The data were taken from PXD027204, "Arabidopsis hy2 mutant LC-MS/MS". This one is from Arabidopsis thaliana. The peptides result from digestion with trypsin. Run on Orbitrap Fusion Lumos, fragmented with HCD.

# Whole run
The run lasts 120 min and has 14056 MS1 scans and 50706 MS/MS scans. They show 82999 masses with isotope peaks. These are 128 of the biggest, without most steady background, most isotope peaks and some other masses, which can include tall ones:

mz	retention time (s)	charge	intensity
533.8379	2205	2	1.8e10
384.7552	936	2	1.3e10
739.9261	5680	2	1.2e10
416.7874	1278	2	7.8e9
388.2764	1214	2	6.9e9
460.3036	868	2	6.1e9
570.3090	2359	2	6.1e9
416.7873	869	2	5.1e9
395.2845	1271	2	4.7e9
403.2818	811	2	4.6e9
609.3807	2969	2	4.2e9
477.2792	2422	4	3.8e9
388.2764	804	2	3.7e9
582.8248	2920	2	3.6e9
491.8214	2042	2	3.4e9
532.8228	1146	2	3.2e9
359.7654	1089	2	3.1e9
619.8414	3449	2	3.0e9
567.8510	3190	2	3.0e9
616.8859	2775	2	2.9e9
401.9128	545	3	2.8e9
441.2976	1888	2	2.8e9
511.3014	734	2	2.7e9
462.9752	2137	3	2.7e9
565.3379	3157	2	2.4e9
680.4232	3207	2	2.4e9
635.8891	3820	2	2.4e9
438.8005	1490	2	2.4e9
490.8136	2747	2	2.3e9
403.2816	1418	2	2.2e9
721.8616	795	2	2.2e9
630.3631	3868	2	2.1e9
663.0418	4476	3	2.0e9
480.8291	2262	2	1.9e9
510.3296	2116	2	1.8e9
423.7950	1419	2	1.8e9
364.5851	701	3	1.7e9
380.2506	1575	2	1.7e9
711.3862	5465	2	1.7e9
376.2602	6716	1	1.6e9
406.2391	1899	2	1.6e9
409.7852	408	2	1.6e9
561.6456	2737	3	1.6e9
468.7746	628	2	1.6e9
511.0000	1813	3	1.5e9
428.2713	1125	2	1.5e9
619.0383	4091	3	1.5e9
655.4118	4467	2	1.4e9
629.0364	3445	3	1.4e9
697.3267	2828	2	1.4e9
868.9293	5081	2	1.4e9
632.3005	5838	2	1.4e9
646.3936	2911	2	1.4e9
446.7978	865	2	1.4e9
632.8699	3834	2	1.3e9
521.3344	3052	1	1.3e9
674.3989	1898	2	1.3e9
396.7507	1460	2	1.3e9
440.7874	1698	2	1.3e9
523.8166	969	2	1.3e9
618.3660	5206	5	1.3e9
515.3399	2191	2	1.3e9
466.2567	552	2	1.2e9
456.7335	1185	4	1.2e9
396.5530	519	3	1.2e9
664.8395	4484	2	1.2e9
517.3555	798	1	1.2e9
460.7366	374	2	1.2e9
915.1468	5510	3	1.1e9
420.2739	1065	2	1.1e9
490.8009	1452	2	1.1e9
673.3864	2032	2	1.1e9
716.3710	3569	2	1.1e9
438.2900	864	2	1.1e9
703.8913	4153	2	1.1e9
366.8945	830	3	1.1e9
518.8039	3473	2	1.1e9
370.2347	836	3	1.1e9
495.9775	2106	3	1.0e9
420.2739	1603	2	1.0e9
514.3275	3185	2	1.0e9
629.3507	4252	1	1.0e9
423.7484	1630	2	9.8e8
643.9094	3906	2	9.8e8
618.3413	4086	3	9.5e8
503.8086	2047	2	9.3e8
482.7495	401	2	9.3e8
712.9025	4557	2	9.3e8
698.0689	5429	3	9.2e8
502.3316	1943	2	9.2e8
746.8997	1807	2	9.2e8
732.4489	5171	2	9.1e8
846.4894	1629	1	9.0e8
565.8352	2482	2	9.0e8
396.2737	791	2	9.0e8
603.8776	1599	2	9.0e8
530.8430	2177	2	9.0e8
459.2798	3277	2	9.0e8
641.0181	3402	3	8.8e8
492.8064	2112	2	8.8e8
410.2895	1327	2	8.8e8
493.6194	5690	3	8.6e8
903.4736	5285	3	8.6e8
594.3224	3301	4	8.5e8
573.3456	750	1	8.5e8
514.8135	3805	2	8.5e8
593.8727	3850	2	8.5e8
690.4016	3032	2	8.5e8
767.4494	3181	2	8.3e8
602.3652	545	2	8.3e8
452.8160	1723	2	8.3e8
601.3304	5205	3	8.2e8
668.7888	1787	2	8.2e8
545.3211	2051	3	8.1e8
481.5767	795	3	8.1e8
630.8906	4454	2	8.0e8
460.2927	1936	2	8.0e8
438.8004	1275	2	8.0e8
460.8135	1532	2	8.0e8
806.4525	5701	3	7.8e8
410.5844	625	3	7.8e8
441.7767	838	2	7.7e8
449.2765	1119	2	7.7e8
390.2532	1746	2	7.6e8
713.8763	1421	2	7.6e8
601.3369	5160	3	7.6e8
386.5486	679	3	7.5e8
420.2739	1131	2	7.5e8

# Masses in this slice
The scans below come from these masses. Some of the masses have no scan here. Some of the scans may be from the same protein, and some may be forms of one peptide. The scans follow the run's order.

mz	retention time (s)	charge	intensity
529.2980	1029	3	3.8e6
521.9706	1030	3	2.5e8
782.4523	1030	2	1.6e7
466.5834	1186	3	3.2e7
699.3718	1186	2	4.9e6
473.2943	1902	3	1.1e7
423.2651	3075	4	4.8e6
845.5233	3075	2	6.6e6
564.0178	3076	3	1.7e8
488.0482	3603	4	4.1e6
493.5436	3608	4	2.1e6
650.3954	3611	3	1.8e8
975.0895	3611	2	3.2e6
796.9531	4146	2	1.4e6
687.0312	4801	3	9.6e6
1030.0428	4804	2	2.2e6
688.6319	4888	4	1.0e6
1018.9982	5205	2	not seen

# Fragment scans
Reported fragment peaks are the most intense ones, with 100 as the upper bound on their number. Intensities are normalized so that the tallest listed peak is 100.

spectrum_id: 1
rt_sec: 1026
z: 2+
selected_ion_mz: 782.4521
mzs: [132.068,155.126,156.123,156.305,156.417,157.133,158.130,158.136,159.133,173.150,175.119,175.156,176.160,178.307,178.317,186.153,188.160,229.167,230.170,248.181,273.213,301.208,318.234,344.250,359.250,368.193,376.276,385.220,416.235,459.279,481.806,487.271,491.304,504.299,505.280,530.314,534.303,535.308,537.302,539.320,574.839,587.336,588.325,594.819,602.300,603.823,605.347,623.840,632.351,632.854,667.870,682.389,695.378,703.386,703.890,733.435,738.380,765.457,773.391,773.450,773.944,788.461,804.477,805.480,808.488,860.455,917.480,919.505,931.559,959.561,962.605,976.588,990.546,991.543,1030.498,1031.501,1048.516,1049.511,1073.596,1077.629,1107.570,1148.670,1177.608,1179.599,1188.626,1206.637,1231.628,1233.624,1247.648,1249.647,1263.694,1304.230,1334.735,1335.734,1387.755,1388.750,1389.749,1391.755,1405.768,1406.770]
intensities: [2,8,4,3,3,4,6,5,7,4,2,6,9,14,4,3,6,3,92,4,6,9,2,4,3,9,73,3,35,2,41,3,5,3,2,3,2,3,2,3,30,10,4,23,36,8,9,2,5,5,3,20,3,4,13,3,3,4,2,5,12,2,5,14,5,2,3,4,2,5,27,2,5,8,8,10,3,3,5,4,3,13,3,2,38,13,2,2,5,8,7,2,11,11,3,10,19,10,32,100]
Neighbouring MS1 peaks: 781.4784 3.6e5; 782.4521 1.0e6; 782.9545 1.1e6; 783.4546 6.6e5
Possible peptides:
1. (tmt)-ADADK(tmt)NDK(tmt) (0.99)
Labelled peaks:
230.17  whole tag
273.21  a1
301.21  b1
359.25  y1-NH3
376.28  y1
416.24  b2
459.28  a3
481.81  y4++
487.27  b3
491.30  y2
530.31  y5-H2O++
537.30  b6++
539.32  y5++
574.84  y6++
587.34  y3-H2O
588.33  y3-NH3
594.82  b7++
602.30  b4
605.35  y3
623.84  y7-NH3++
632.35  y7++
632.85  y7++ 13C
773.45  precursor-H2O++
773.94  precursor-NH3++
931.56  a5
959.56  b5
962.61  y4
1073.60  b6
1077.63  y5
1148.67  y6
1188.63  b7
1263.69  y7

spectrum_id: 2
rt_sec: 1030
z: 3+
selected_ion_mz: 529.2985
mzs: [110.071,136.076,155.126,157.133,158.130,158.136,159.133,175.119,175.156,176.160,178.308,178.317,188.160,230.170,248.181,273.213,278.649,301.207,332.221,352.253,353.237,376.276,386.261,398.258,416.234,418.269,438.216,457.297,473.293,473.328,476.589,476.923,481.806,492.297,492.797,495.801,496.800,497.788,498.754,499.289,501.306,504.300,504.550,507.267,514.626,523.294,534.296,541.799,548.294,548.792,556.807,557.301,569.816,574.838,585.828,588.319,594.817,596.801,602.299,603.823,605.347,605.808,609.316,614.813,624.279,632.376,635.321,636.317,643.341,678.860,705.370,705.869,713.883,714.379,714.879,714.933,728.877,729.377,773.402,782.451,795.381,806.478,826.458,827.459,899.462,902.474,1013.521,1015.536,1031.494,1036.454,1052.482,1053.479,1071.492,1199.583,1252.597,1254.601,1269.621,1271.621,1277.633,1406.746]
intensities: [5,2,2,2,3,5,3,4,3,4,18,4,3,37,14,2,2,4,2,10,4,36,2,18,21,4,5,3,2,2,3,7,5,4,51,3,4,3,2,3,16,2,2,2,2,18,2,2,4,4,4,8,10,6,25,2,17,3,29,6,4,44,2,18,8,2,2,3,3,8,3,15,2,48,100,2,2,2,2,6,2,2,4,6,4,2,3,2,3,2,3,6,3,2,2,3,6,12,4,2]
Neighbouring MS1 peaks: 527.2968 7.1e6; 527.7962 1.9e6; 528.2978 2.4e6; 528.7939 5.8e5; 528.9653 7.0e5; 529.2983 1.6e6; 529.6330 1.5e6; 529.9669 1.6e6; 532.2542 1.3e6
Relative to scan 1, this peptide measures about 21.98 Da heavier. Recurring here: scan 1's b1, b2, y1, y3 and y4++. Moved by the same mass, divided by the ion's charge: that scan's b4 to 624.28, b6++ to 548.29, b7++ to 605.81, y6++ to 585.83, y7++ to 643.34.
Possible peptides:
1. (tmt)-ADADK(tmt)NDK(tmt), carrying a sodium ion in place of a proton (+21.982 Da) at an undetermined site (0.90)
Labelled peaks:
230.17  whole tag
273.21  a1
301.21  b1
376.28  y1
416.23  b2
473.29  y2-H2O
481.81  y4++
523.29  precursor-H2O+++
541.80  y5-NH3++
548.29  b6++
548.79  b6++ 13C
585.83  y6++
588.32  y3-NH3
596.80  b7-H2O++
605.35  y3
605.81  b7++
609.32  int D(na)K(tmt)N
624.28  b4
643.34  y7++

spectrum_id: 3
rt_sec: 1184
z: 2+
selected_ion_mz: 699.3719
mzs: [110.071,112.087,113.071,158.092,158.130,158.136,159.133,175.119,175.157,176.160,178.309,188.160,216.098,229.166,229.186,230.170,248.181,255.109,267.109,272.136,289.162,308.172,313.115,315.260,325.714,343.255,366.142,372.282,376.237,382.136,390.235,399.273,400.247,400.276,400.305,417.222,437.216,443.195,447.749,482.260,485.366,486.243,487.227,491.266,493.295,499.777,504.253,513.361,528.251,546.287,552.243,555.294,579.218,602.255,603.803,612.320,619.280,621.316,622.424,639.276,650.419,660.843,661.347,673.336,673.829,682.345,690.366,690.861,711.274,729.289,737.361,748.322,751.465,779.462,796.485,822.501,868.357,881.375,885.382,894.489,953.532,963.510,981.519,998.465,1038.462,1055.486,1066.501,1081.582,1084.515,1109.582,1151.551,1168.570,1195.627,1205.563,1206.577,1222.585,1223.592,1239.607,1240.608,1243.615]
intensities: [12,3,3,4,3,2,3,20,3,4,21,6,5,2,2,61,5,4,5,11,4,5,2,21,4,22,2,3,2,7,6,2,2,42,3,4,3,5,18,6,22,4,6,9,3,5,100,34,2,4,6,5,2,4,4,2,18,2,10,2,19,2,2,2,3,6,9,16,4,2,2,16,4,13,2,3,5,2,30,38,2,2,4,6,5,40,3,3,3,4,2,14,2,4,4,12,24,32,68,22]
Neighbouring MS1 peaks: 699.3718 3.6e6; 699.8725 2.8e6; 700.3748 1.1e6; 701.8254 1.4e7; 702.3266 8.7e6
Possible peptides:
1. (tmt)-LGIHEDSQNR (0.99)
Labelled peaks:
110.07  Imm-H
112.09  Imm-R-NH3
158.09  y1-NH3
175.12  y1
216.10  int SQ
230.17  whole tag
267.11  int HE
272.14  y2-NH3
289.16  y2
308.17  int GIH
315.26  a1
343.26  b1
372.28  a2
382.14  int HED
390.24  b5++
400.28  b2
417.22  y3
437.22  int GIHE
443.20  y7++
447.75  b6++
482.26  b7-H2O++
485.37  a3
486.24  y4-H2O
487.23  y4-NH3
491.27  b7++
504.25  y4
513.36  b3
528.25  y9++
546.29  b8-H2O++
555.29  b8++
602.26  y5-NH3
603.80  b9-NH3++
612.32  b9++
619.28  y5
622.42  a4
650.42  b4
690.37  precursor-H2O++
690.86  precursor-NH3++
748.32  y6
751.47  a5
779.46  b5
868.36  y7-NH3
885.38  y7
894.49  b6
953.53  a7
963.51  b7-H2O
981.52  b7
998.47  y8
1038.46  y9-NH3
1055.49  y9
1081.58  a8
1109.58  b8

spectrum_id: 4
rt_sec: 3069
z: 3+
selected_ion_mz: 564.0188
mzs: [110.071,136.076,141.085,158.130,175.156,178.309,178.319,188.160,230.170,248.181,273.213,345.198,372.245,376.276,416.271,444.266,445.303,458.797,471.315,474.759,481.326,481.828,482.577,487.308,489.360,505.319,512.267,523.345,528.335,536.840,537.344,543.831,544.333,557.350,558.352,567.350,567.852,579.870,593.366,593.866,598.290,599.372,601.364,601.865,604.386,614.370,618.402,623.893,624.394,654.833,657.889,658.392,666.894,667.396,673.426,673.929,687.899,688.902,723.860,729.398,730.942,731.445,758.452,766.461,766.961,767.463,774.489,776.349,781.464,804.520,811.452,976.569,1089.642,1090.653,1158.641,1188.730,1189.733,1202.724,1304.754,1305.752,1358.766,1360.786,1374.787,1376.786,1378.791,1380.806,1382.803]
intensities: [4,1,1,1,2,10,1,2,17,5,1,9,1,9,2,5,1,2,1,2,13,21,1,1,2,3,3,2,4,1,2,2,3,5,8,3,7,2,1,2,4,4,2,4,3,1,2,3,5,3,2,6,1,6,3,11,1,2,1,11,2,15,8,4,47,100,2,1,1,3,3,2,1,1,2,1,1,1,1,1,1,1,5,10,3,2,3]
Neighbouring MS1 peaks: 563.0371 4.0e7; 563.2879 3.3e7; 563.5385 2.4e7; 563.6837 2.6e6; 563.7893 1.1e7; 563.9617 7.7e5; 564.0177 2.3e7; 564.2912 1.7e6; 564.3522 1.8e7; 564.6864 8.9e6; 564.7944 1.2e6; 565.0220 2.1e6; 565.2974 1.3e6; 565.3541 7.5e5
Possible peptides:
1. (tmt)-DVLGDK(tmt)VEK(tmt) (0.99)
Labelled peaks:
230.17  whole tag
345.20  b1
376.28  y1
416.27  a2
444.27  b2
481.33  y4++
487.31  y2-H2O
505.32  y2
543.83  b6++
544.33  b6++ 13C
557.35  b3
567.35  y6++
593.37  b7++
593.87  b7++ 13C
604.39  y3
614.37  b4
623.89  y7++
657.89  b8++
673.43  y8++
729.40  b5

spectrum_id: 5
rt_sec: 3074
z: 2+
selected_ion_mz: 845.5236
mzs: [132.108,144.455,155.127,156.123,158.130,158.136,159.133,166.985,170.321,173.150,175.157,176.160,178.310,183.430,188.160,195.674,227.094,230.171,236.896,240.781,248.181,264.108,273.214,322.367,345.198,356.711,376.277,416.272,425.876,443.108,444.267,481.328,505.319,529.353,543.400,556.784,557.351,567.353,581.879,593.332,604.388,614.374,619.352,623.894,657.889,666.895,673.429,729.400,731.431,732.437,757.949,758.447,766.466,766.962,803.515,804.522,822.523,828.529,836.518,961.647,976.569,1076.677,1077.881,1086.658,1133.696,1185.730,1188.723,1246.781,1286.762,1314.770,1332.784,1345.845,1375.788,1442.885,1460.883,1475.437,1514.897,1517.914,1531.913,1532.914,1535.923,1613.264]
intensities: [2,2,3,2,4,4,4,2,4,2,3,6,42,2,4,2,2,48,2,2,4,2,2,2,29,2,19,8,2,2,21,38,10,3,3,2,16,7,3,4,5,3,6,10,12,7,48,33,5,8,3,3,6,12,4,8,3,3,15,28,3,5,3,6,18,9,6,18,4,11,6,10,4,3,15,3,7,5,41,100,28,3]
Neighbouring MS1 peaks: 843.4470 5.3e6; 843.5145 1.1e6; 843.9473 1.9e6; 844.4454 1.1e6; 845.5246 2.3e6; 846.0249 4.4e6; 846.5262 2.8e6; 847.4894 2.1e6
The same neutral mass as scan 4, in a different charge state and at about the same time. Shared peaks include that scan's b8++, y1, y2, y3, y4++, y6++, y7++ and y8++.
Possible peptides:
1. (tmt)-DVLGDK(tmt)VEK(tmt) (0.99)
Labelled peaks:
230.17  whole tag
345.20  b1
376.28  y1
416.27  a2
444.27  b2
481.33  y4++
505.32  y2
529.35  a3
557.35  b3
567.35  y6++
604.39  y3
614.37  b4
623.89  y7++
657.89  b8++
673.43  y8++
729.40  b5
836.52  precursor-H2O++
961.65  y4
1076.68  y5
1086.66  b6
1133.70  y6
1185.73  b7
1246.78  y7
1314.77  b8
1345.85  y8

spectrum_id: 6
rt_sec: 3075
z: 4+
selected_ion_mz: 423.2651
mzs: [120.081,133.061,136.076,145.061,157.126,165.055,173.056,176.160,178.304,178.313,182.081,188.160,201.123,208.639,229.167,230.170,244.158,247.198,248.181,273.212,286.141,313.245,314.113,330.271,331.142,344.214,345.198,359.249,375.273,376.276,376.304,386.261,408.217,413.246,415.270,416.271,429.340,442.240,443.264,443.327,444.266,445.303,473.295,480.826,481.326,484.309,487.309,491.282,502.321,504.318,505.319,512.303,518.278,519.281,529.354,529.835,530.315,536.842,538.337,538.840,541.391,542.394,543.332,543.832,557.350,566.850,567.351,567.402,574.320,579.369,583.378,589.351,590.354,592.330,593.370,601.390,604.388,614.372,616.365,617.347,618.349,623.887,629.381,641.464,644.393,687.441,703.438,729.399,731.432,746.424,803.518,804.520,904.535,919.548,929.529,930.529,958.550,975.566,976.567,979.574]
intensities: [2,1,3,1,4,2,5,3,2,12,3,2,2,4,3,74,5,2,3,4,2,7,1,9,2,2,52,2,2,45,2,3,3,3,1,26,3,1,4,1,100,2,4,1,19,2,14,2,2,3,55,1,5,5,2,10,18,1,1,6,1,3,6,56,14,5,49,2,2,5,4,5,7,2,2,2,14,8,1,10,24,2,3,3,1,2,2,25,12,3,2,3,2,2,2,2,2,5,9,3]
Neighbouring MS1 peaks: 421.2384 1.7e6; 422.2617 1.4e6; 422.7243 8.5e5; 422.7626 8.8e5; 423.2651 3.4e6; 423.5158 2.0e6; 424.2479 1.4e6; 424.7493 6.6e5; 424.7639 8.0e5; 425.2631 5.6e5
Same neutral mass as scan 5, at another charge and at about the same time. The peaks in common include that scan's b3, b4, b5, y1, y2, y3, y4++ and y6++.
Possible peptides:
1. (tmt)-DVLGDK(tmt)VEK(tmt) (0.99)
Labelled peaks:
145.06  int GD-CO
173.06  int GD
230.17  whole tag
244.16  y2-H2O++
286.14  int LGD
345.20  b1
359.25  y1-NH3
376.28  y1
444.27  b2
473.30  int DK(tmt)
481.33  y4++
487.31  y2-H2O
505.32  y2
529.35  a3
529.84  y5-H2O++
530.32  int GDK(tmt)
538.84  y5++
543.83  b6++
557.35  b3
567.35  y6++
593.37  b7++
604.39  y3
614.37  b4
629.38  int GDK(tmt)V
729.40  b5

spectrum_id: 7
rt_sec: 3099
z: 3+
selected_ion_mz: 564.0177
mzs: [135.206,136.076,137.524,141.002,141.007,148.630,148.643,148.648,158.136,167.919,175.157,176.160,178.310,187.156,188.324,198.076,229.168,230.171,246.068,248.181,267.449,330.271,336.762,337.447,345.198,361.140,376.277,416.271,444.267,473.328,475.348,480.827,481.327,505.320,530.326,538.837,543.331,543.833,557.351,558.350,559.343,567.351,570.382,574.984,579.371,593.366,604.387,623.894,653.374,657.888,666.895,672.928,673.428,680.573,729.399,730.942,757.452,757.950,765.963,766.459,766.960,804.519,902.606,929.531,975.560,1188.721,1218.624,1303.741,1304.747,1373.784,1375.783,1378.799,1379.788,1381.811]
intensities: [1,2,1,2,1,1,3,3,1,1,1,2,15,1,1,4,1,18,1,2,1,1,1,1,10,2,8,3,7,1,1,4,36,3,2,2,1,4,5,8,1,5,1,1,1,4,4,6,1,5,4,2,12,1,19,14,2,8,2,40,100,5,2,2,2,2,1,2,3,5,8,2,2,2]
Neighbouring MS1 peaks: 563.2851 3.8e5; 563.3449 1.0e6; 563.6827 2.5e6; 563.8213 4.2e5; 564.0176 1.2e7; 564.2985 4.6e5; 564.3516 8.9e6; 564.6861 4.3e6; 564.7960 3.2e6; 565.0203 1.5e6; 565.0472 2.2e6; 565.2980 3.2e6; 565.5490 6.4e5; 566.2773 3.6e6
The same neutral mass as scan 6, at another charge and at about the same time. Recurring here: scan 6's b6++, b7++, y1, y2, y3, y4++, y5++ and y6++.
Possible peptides:
1. (tmt)-DVLGDK(tmt)VEK(tmt) (0.99)
Labelled peaks:
230.17  whole tag
345.20  b1
376.28  y1
416.27  a2
444.27  b2
481.33  y4++
505.32  y2
530.33  y5-NH3++
538.84  y5++
543.83  b6++
557.35  b3
567.35  y6++
593.37  b7++
604.39  y3
623.89  y7++
657.89  b8++
673.43  y8++
729.40  b5

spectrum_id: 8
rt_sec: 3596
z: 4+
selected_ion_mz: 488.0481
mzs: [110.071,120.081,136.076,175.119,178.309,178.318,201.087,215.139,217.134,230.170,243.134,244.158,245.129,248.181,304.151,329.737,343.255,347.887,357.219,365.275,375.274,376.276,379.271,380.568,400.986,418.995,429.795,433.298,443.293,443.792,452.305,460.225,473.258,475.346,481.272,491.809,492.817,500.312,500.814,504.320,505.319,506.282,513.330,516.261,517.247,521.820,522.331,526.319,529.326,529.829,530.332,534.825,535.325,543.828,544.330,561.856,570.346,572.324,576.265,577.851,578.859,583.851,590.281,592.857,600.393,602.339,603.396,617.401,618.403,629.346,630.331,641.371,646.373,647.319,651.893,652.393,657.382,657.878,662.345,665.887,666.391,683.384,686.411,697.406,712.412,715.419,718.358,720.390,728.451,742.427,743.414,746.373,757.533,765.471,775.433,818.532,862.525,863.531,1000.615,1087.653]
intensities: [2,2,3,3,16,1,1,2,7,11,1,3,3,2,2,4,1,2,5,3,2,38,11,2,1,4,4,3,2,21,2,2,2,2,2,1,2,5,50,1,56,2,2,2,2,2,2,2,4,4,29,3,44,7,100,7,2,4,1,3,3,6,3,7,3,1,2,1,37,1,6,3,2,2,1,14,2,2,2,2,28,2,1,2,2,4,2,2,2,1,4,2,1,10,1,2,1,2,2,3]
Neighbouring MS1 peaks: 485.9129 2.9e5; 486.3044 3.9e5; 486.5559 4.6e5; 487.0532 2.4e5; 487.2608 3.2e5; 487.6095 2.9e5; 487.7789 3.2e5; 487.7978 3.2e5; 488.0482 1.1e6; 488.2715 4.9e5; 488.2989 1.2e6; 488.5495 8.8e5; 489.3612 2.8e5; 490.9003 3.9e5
Possible peptides:
1. (tmt)-K(tmt)AVENSPFLEK(tmt) (0.99)
Labelled peaks:
120.08  Imm-F
215.14  int LE-CO
217.13  int PF-CO
230.17  whole tag
243.13  int LE
244.16  y2-H2O++
245.13  int PF
329.74  b2++
376.28  y1
379.27  b3++
443.79  b4++
491.81  b5-H2O++
500.81  b5++
505.32  y2
535.33  b6-H2O++
544.33  b6++
583.85  b7-H2O++
592.86  b7++
600.39  y3-H2O
618.40  y3
657.38  b8-H2O++
657.88  b8-NH3++
666.39  b8++
757.53  b3
765.47  y4
862.53  y5
863.53  y5 13C
1000.62  b5
1087.65  b6

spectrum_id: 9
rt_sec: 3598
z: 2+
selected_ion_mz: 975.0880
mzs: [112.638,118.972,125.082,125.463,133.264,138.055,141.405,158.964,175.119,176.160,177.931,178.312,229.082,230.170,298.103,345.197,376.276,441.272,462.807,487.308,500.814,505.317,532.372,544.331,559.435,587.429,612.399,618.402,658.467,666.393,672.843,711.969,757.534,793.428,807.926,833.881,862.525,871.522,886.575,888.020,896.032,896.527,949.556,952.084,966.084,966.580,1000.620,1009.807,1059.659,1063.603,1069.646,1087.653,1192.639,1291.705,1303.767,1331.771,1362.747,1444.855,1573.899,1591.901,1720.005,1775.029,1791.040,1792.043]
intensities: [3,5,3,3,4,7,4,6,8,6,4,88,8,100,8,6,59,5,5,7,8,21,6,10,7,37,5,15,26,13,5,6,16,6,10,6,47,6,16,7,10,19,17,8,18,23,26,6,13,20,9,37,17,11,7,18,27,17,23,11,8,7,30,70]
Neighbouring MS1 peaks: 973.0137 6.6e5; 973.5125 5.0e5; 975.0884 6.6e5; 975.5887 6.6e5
Same neutral mass as scan 8, at another charge and at about the same time. Recurring here: scan 8's b5++, b6, b6++, b8++, y1, y2, y3 and y5.
Possible peptides:
1. (tmt)-K(tmt)AVENSPFLEK(tmt) (0.99)
Labelled peaks:
230.17  whole tag
376.28  y1
487.31  y2-H2O
500.81  b5++
505.32  y2
544.33  b6++
559.44  a1
587.43  b1
618.40  y3
658.47  b2
666.39  b8++
757.53  b3
862.53  y5
886.58  b4
949.56  y6
966.08  precursor-H2O++
966.58  precursor-NH3++
1000.62  b5
1059.66  a6
1063.60  y7
1069.65  b6-H2O
1087.65  b6
1192.64  y8
1291.71  y9
1331.77  b8
1362.75  y10
1444.86  b9
1573.90  b10

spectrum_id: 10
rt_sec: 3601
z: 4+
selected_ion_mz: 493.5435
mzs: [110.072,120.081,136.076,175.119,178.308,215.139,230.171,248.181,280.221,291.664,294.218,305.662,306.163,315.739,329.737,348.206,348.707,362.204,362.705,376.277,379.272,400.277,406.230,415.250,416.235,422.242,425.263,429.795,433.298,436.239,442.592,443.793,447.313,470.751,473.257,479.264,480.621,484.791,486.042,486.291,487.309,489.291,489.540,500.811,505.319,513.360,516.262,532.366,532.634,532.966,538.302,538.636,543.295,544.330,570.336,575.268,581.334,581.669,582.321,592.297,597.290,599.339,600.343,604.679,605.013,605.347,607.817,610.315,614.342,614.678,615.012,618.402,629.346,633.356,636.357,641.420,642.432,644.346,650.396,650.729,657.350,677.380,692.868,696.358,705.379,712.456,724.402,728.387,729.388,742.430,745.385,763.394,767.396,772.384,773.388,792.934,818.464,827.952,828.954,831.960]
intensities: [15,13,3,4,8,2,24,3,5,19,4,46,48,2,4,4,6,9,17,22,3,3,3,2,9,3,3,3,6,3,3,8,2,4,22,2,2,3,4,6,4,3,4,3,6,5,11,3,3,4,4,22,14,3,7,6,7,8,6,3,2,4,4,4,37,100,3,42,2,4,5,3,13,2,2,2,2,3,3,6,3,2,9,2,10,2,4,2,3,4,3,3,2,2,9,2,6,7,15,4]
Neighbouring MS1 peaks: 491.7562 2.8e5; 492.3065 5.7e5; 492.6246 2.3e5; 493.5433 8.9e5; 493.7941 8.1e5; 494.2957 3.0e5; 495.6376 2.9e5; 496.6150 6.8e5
Possible peptides: no peptide assigned

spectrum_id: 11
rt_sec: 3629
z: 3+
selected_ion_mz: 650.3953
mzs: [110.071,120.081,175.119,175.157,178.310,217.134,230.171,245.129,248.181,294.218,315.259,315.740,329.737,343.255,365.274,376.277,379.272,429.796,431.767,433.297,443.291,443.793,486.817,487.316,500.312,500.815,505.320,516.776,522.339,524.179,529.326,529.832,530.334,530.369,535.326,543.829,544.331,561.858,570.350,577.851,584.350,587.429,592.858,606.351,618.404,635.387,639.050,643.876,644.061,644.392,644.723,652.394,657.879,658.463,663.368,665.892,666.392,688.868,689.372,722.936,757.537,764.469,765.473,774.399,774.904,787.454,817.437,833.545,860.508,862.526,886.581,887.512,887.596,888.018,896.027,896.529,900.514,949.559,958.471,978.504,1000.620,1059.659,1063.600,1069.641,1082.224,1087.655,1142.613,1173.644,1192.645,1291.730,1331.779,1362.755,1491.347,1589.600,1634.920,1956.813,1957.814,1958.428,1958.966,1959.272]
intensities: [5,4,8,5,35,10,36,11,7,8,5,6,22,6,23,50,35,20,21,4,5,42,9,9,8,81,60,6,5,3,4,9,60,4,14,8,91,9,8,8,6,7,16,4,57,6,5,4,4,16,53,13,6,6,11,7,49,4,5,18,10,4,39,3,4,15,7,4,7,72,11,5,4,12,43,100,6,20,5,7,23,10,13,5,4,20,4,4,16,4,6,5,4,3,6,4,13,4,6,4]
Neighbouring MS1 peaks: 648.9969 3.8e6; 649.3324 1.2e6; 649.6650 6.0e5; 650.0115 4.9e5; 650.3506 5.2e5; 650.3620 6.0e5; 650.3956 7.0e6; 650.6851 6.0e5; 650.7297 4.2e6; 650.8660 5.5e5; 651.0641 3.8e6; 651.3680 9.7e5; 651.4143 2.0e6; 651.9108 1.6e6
The same neutral mass as scan 8, at another charge. The peaks in common include scan 8's b6++, b7++, b8++, y1, y2, y3, y4 and y5.
Possible peptides:
1. (tmt)-K(tmt)AVENSPFLEK(tmt) (0.99)
Labelled peaks:
120.08  Imm-F
217.13  int PF-CO
230.17  whole tag
245.13  int PF
294.22  b1++
329.74  b2++
376.28  y1
379.27  b3++
431.77  y5++
443.79  b4++
500.82  b5++
505.32  y2
535.33  b6-H2O++
544.33  b6++
584.35  b7-NH3++
587.43  b1
592.86  b7++
618.40  y3
644.39  precursor-H2O+++
644.72  precursor-NH3+++
657.88  b8-NH3++
658.46  b2
666.39  b8++
722.94  b9++
757.54  b3
765.47  y4
787.45  b10++
862.53  y5
886.58  b4
949.56  y6
1000.62  b5
1059.66  a6
1063.60  y7
1069.64  b6-H2O
1087.66  b6
1192.65  y8
1331.78  b8
1362.76  y10

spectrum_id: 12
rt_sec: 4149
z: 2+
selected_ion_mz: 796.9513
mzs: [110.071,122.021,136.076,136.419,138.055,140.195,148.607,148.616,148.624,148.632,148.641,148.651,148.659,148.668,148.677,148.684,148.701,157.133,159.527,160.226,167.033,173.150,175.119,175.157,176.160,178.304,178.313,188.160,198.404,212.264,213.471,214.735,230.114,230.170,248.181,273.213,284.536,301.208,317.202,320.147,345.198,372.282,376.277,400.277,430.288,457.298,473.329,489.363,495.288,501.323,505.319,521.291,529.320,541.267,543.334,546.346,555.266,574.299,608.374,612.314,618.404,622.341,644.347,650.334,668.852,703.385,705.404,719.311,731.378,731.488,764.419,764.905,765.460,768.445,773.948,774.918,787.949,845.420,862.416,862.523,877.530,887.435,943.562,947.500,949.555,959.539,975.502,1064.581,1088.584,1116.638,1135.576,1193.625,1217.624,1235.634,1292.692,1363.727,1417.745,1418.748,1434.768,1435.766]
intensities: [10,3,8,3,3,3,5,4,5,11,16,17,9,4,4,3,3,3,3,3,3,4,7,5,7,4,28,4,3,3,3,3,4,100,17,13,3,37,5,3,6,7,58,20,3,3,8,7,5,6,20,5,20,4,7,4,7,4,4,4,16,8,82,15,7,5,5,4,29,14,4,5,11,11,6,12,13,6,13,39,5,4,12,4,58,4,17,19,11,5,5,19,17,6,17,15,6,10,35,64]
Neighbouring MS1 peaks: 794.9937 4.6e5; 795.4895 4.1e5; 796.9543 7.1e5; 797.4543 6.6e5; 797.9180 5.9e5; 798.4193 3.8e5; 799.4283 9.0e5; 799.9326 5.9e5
Compared with scan 9, the neutral mass is about 356.27 Da lighter. The peaks in common include that scan's y1, y2, y3, y5 and y6. Moved by the same mass: scan 9's b5 to 644.35 (b4 here), b6 to 731.38 (b5 here), b8 to 975.50 (b7 here), b9 to 1088.58 (b8 here), b10 to 1217.62 (b9 here).
Possible peptides:
1. (tmt)-AVEN(deam)SPFLEK(tmt) (0.99)
Labelled peaks:
230.17  whole tag
273.21  a1
301.21  b1
372.28  a2
376.28  y1
400.28  b2
501.32  a3
505.32  y2
529.32  b3
618.40  y3
644.35  b4
703.39  a5
731.38  b5
787.95  precursor-H2O++
862.52  y5
947.50  a7
949.56  y6
975.50  b7
1064.58  y7
1088.58  b8
1193.63  y8
1217.62  b9
1292.69  y9

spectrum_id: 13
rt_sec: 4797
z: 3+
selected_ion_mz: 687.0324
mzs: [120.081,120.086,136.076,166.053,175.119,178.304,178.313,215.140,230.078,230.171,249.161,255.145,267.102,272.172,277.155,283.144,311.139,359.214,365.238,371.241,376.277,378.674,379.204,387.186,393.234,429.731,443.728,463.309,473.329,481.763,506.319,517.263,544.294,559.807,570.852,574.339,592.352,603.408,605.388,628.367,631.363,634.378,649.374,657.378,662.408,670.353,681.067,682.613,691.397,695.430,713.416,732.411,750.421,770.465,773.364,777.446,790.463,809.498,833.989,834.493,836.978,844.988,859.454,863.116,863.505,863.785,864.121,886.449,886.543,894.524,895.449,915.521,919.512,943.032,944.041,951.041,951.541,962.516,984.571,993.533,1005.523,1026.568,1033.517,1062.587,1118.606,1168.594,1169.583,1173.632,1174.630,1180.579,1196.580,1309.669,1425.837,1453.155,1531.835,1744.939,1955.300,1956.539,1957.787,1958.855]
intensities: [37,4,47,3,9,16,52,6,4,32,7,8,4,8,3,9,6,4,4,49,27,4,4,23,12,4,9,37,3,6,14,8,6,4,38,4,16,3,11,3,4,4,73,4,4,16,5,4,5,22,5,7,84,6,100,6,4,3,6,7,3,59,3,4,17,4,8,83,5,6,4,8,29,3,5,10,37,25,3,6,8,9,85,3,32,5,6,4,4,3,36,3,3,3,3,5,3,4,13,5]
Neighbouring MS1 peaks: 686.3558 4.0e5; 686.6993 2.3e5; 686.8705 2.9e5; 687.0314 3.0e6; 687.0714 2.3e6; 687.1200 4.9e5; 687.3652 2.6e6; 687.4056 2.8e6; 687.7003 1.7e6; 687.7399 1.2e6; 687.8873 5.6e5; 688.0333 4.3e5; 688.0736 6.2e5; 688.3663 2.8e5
Possible peptides:
1. (tmt)-EGQNDIFYITGESK(tmt) (0.99)
Labelled peaks:
120.08  Imm-F
136.08  Imm-Y
215.14  int IT
230.08  int ND
230.17  whole tag
249.16  int YI-CO
277.16  int YI
283.14  int FY-CO
311.14  int FY
359.21  b1
376.28  y1
463.31  y2
544.29  b3
574.34  y3-H2O
592.35  y3
631.36  y4-H2O
649.37  y4
732.41  y5-H2O
750.42  y5
773.36  b5
863.51  y6
886.45  b6
1005.52  a7
1026.57  y7
1033.52  b7
1168.59  a8
1173.63  y8
1174.63  y8 13C
1196.58  b8
1309.67  b9
Likely interfering peptide: (tmt)-YLQGLDIK(tmt)PSDVPR, 3+, precursor 687.07. Ions: y1 175.12, y2 272.17, y3 371.24, b2 506.32, b3 634.38, y6 670.35, b4 691.40, b6 919.51, y11 1425.84

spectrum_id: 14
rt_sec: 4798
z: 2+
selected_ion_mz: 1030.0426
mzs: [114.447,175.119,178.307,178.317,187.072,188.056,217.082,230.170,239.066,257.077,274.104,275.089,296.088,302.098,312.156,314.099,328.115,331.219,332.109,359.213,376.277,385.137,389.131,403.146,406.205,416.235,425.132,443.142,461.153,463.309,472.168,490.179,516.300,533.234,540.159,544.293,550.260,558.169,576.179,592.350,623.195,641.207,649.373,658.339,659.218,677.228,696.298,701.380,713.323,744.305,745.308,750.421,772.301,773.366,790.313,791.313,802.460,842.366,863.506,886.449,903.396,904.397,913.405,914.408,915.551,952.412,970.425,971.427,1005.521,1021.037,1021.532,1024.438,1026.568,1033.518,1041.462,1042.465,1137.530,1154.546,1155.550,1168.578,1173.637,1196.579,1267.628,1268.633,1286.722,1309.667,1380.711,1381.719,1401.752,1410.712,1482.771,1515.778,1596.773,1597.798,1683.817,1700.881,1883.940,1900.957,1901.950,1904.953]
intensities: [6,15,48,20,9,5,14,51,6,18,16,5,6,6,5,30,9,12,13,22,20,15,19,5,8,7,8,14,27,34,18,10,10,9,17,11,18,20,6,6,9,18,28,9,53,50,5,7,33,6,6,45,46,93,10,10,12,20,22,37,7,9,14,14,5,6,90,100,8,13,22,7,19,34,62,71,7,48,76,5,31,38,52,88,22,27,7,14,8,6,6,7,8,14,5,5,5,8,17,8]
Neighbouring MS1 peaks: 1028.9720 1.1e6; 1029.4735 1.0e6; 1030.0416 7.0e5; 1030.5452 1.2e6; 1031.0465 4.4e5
Same neutral mass as scan 13, at another charge and at about the same time. The peaks in common include scan 13's y1, y2, y3, y4, y5, y6, y7 and y8.
Possible peptides:
1. (tmt)-EGQNDIFYITGESK(tmt) (0.99)
Labelled peaks:
230.17  whole tag
274.10  int GES
331.22  a1
359.21  b1
376.28  y1
416.24  b2
463.31  y2
516.30  a3
544.29  b3
592.35  y3
649.37  y4
658.34  b4
701.38  y10++
750.42  y5
773.37  b5
863.51  y6
886.45  b6
1005.52  a7
1021.04  precursor-H2O++
1021.53  precursor-NH3++
1026.57  y7
1033.52  b7
1173.64  y8
1196.58  b8
1286.72  y9
1309.67  b9
1401.75  y10
1410.71  b10
1596.77  b12
1683.82  b13
1700.88  y13

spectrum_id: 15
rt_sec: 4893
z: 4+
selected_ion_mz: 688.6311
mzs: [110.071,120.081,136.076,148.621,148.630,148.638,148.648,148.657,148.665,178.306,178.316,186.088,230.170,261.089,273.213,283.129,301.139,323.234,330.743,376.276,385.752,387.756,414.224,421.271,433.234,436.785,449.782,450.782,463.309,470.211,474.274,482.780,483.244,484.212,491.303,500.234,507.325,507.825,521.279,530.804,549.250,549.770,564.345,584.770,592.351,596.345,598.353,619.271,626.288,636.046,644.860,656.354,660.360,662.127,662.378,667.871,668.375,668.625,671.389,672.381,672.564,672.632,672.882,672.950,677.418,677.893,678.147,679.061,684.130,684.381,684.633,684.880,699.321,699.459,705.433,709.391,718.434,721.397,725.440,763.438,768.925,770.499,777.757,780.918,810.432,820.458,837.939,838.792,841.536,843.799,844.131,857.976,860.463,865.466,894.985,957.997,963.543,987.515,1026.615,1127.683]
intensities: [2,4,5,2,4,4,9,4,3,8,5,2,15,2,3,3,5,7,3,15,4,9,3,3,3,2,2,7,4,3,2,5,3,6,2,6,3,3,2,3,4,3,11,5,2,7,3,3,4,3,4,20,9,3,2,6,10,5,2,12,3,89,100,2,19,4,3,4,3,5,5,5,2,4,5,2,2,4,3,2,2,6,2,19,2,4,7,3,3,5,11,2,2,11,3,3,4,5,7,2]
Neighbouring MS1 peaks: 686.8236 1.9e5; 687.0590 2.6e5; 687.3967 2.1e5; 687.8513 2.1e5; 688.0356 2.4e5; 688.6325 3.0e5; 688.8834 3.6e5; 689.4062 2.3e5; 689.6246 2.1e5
Possible peptides:
1. (tmt)-K(tmt)TM(ox)EINPENSIMDELRK(tmt) (0.90)
Labelled peaks:
230.17  whole tag
323.23  y3++
376.28  y1
387.76  y4++
482.78  b4++
530.80  b5-NH3++
596.35  b6++
667.87  y9++
672.63  precursor-CH4SO++++
672.88  precursor-CH4SO++++ 13C
684.13  precursor-H2O++++
684.38  precursor-NH3++++
684.63  precursor-NH3++++ 13C
684.88  precursor-NH3++++ 13C2
709.39  b8++
780.92  y11++
837.94  y12++
1127.68  b6-CH4SO

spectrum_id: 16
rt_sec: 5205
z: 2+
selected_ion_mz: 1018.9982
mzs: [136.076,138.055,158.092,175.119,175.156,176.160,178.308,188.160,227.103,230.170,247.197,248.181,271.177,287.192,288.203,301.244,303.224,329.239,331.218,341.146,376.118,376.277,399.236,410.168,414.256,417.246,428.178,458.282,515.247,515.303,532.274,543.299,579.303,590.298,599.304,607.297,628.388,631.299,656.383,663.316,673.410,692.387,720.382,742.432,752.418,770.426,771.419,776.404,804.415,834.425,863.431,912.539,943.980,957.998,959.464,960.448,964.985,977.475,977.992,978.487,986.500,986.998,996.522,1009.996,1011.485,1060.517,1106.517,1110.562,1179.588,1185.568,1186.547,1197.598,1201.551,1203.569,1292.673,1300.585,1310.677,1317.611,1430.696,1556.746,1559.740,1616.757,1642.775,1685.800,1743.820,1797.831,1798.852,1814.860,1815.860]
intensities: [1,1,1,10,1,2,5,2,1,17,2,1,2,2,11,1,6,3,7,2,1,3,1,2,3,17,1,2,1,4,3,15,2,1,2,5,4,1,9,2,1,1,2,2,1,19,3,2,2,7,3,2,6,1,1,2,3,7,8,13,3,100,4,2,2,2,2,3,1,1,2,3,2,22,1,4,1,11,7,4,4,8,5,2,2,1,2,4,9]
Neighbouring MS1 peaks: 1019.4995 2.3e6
Possible peptides:
1. (tmt)-TM(ox)EINPENSIMDELR (0.99)
Labelled peaks:
158.09  y1-NH3
175.12  y1
230.17  whole tag
271.18  y2-NH3
288.20  y2
303.22  a1
331.22  b1
341.15  int NPE
376.12  int MDE
399.24  y3-H2O
414.26  b2-CH4SO
417.25  y3
428.18  int PENS
515.25  y4-NH3
532.27  y4
543.30  b3-CH4SO
579.30  a3
607.30  b3
656.38  b4-CH4SO
663.32  y5
692.39  a4
720.38  b4
770.43  b5-CH4SO
776.40  y6
834.43  b5
863.43  y7
959.46  y8-H2O
960.45  y8-NH3
977.48  y8
987.00  precursor-CH4SO++
996.52  b7-CH4SO
1010.00  precursor-H2O++
1060.52  b7
1106.52  y9
1110.56  b8-CH4SO
1185.57  y10-H2O
1186.55  y10-NH3
1197.60  b9-CH4SO
1203.57  y10
1300.59  y11-NH3
1310.68  b10-CH4SO
1317.61  y11
1430.70  y12
1556.75  b12-CH4SO
1559.74  y13
1642.78  y14-CH4SO
1685.80  b13-CH4SO

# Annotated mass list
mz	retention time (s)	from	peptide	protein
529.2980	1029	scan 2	(tmt)-ADADK(tmt)NDK(tmt) with a sodium ion in place of a proton (+21.982 Da) (unlocalised)	HSP90-2 (or a close relative)
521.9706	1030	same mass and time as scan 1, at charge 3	(tmt)-ADADK(tmt)NDK(tmt)	HSP90-2 (or a close relative)
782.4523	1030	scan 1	(tmt)-ADADK(tmt)NDK(tmt)	HSP90-2 (or a close relative)
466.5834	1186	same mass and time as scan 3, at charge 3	(tmt)-LGIHEDSQNR	HSP90-2 (or a close relative)
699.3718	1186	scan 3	(tmt)-LGIHEDSQNR	HSP90-2 (or a close relative)
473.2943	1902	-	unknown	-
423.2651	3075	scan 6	(tmt)-DVLGDK(tmt)VEK(tmt)	HSP90-2 (or a close relative)
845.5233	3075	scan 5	(tmt)-DVLGDK(tmt)VEK(tmt)	HSP90-2 (or a close relative)
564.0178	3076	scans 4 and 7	(tmt)-DVLGDK(tmt)VEK(tmt)	HSP90-2 (or a close relative)
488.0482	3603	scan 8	(tmt)-K(tmt)AVENSPFLEK(tmt)	HSP90-2 (or a close relative)
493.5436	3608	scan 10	unknown	-
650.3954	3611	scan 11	(tmt)-K(tmt)AVENSPFLEK(tmt)	HSP90-2 (or a close relative)
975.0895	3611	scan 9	(tmt)-K(tmt)AVENSPFLEK(tmt)	HSP90-2 (or a close relative)
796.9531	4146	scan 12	(tmt)-AVEN(deam)SPFLEK(tmt)	HSP90-2 (or a close relative)
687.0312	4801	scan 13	(tmt)-EGQNDIFYITGESK(tmt)	HSP90-2 (or a close relative)
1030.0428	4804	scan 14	(tmt)-EGQNDIFYITGESK(tmt)	HSP90-2 (or a close relative)
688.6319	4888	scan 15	(tmt)-K(tmt)TM(ox)EINPENSIMDELRK(tmt)	HSP90-2 (or a close relative)
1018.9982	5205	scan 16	(tmt)-TM(ox)EINPENSIMDELR	HSP90-2 (or a close relative)

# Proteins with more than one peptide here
- Scans 1, 2, 3, 4, 5, 6, 7, 8, 9, 11, 12, 13, 14, 15 and 16: 8 peptides of Heat shock protein 90-2 (HSP90-2, P55737). These scans cover residues 418-427, 457-481, 548-556, 603-619 and 621-628 of its 699 residues. Each could also come from a close relative.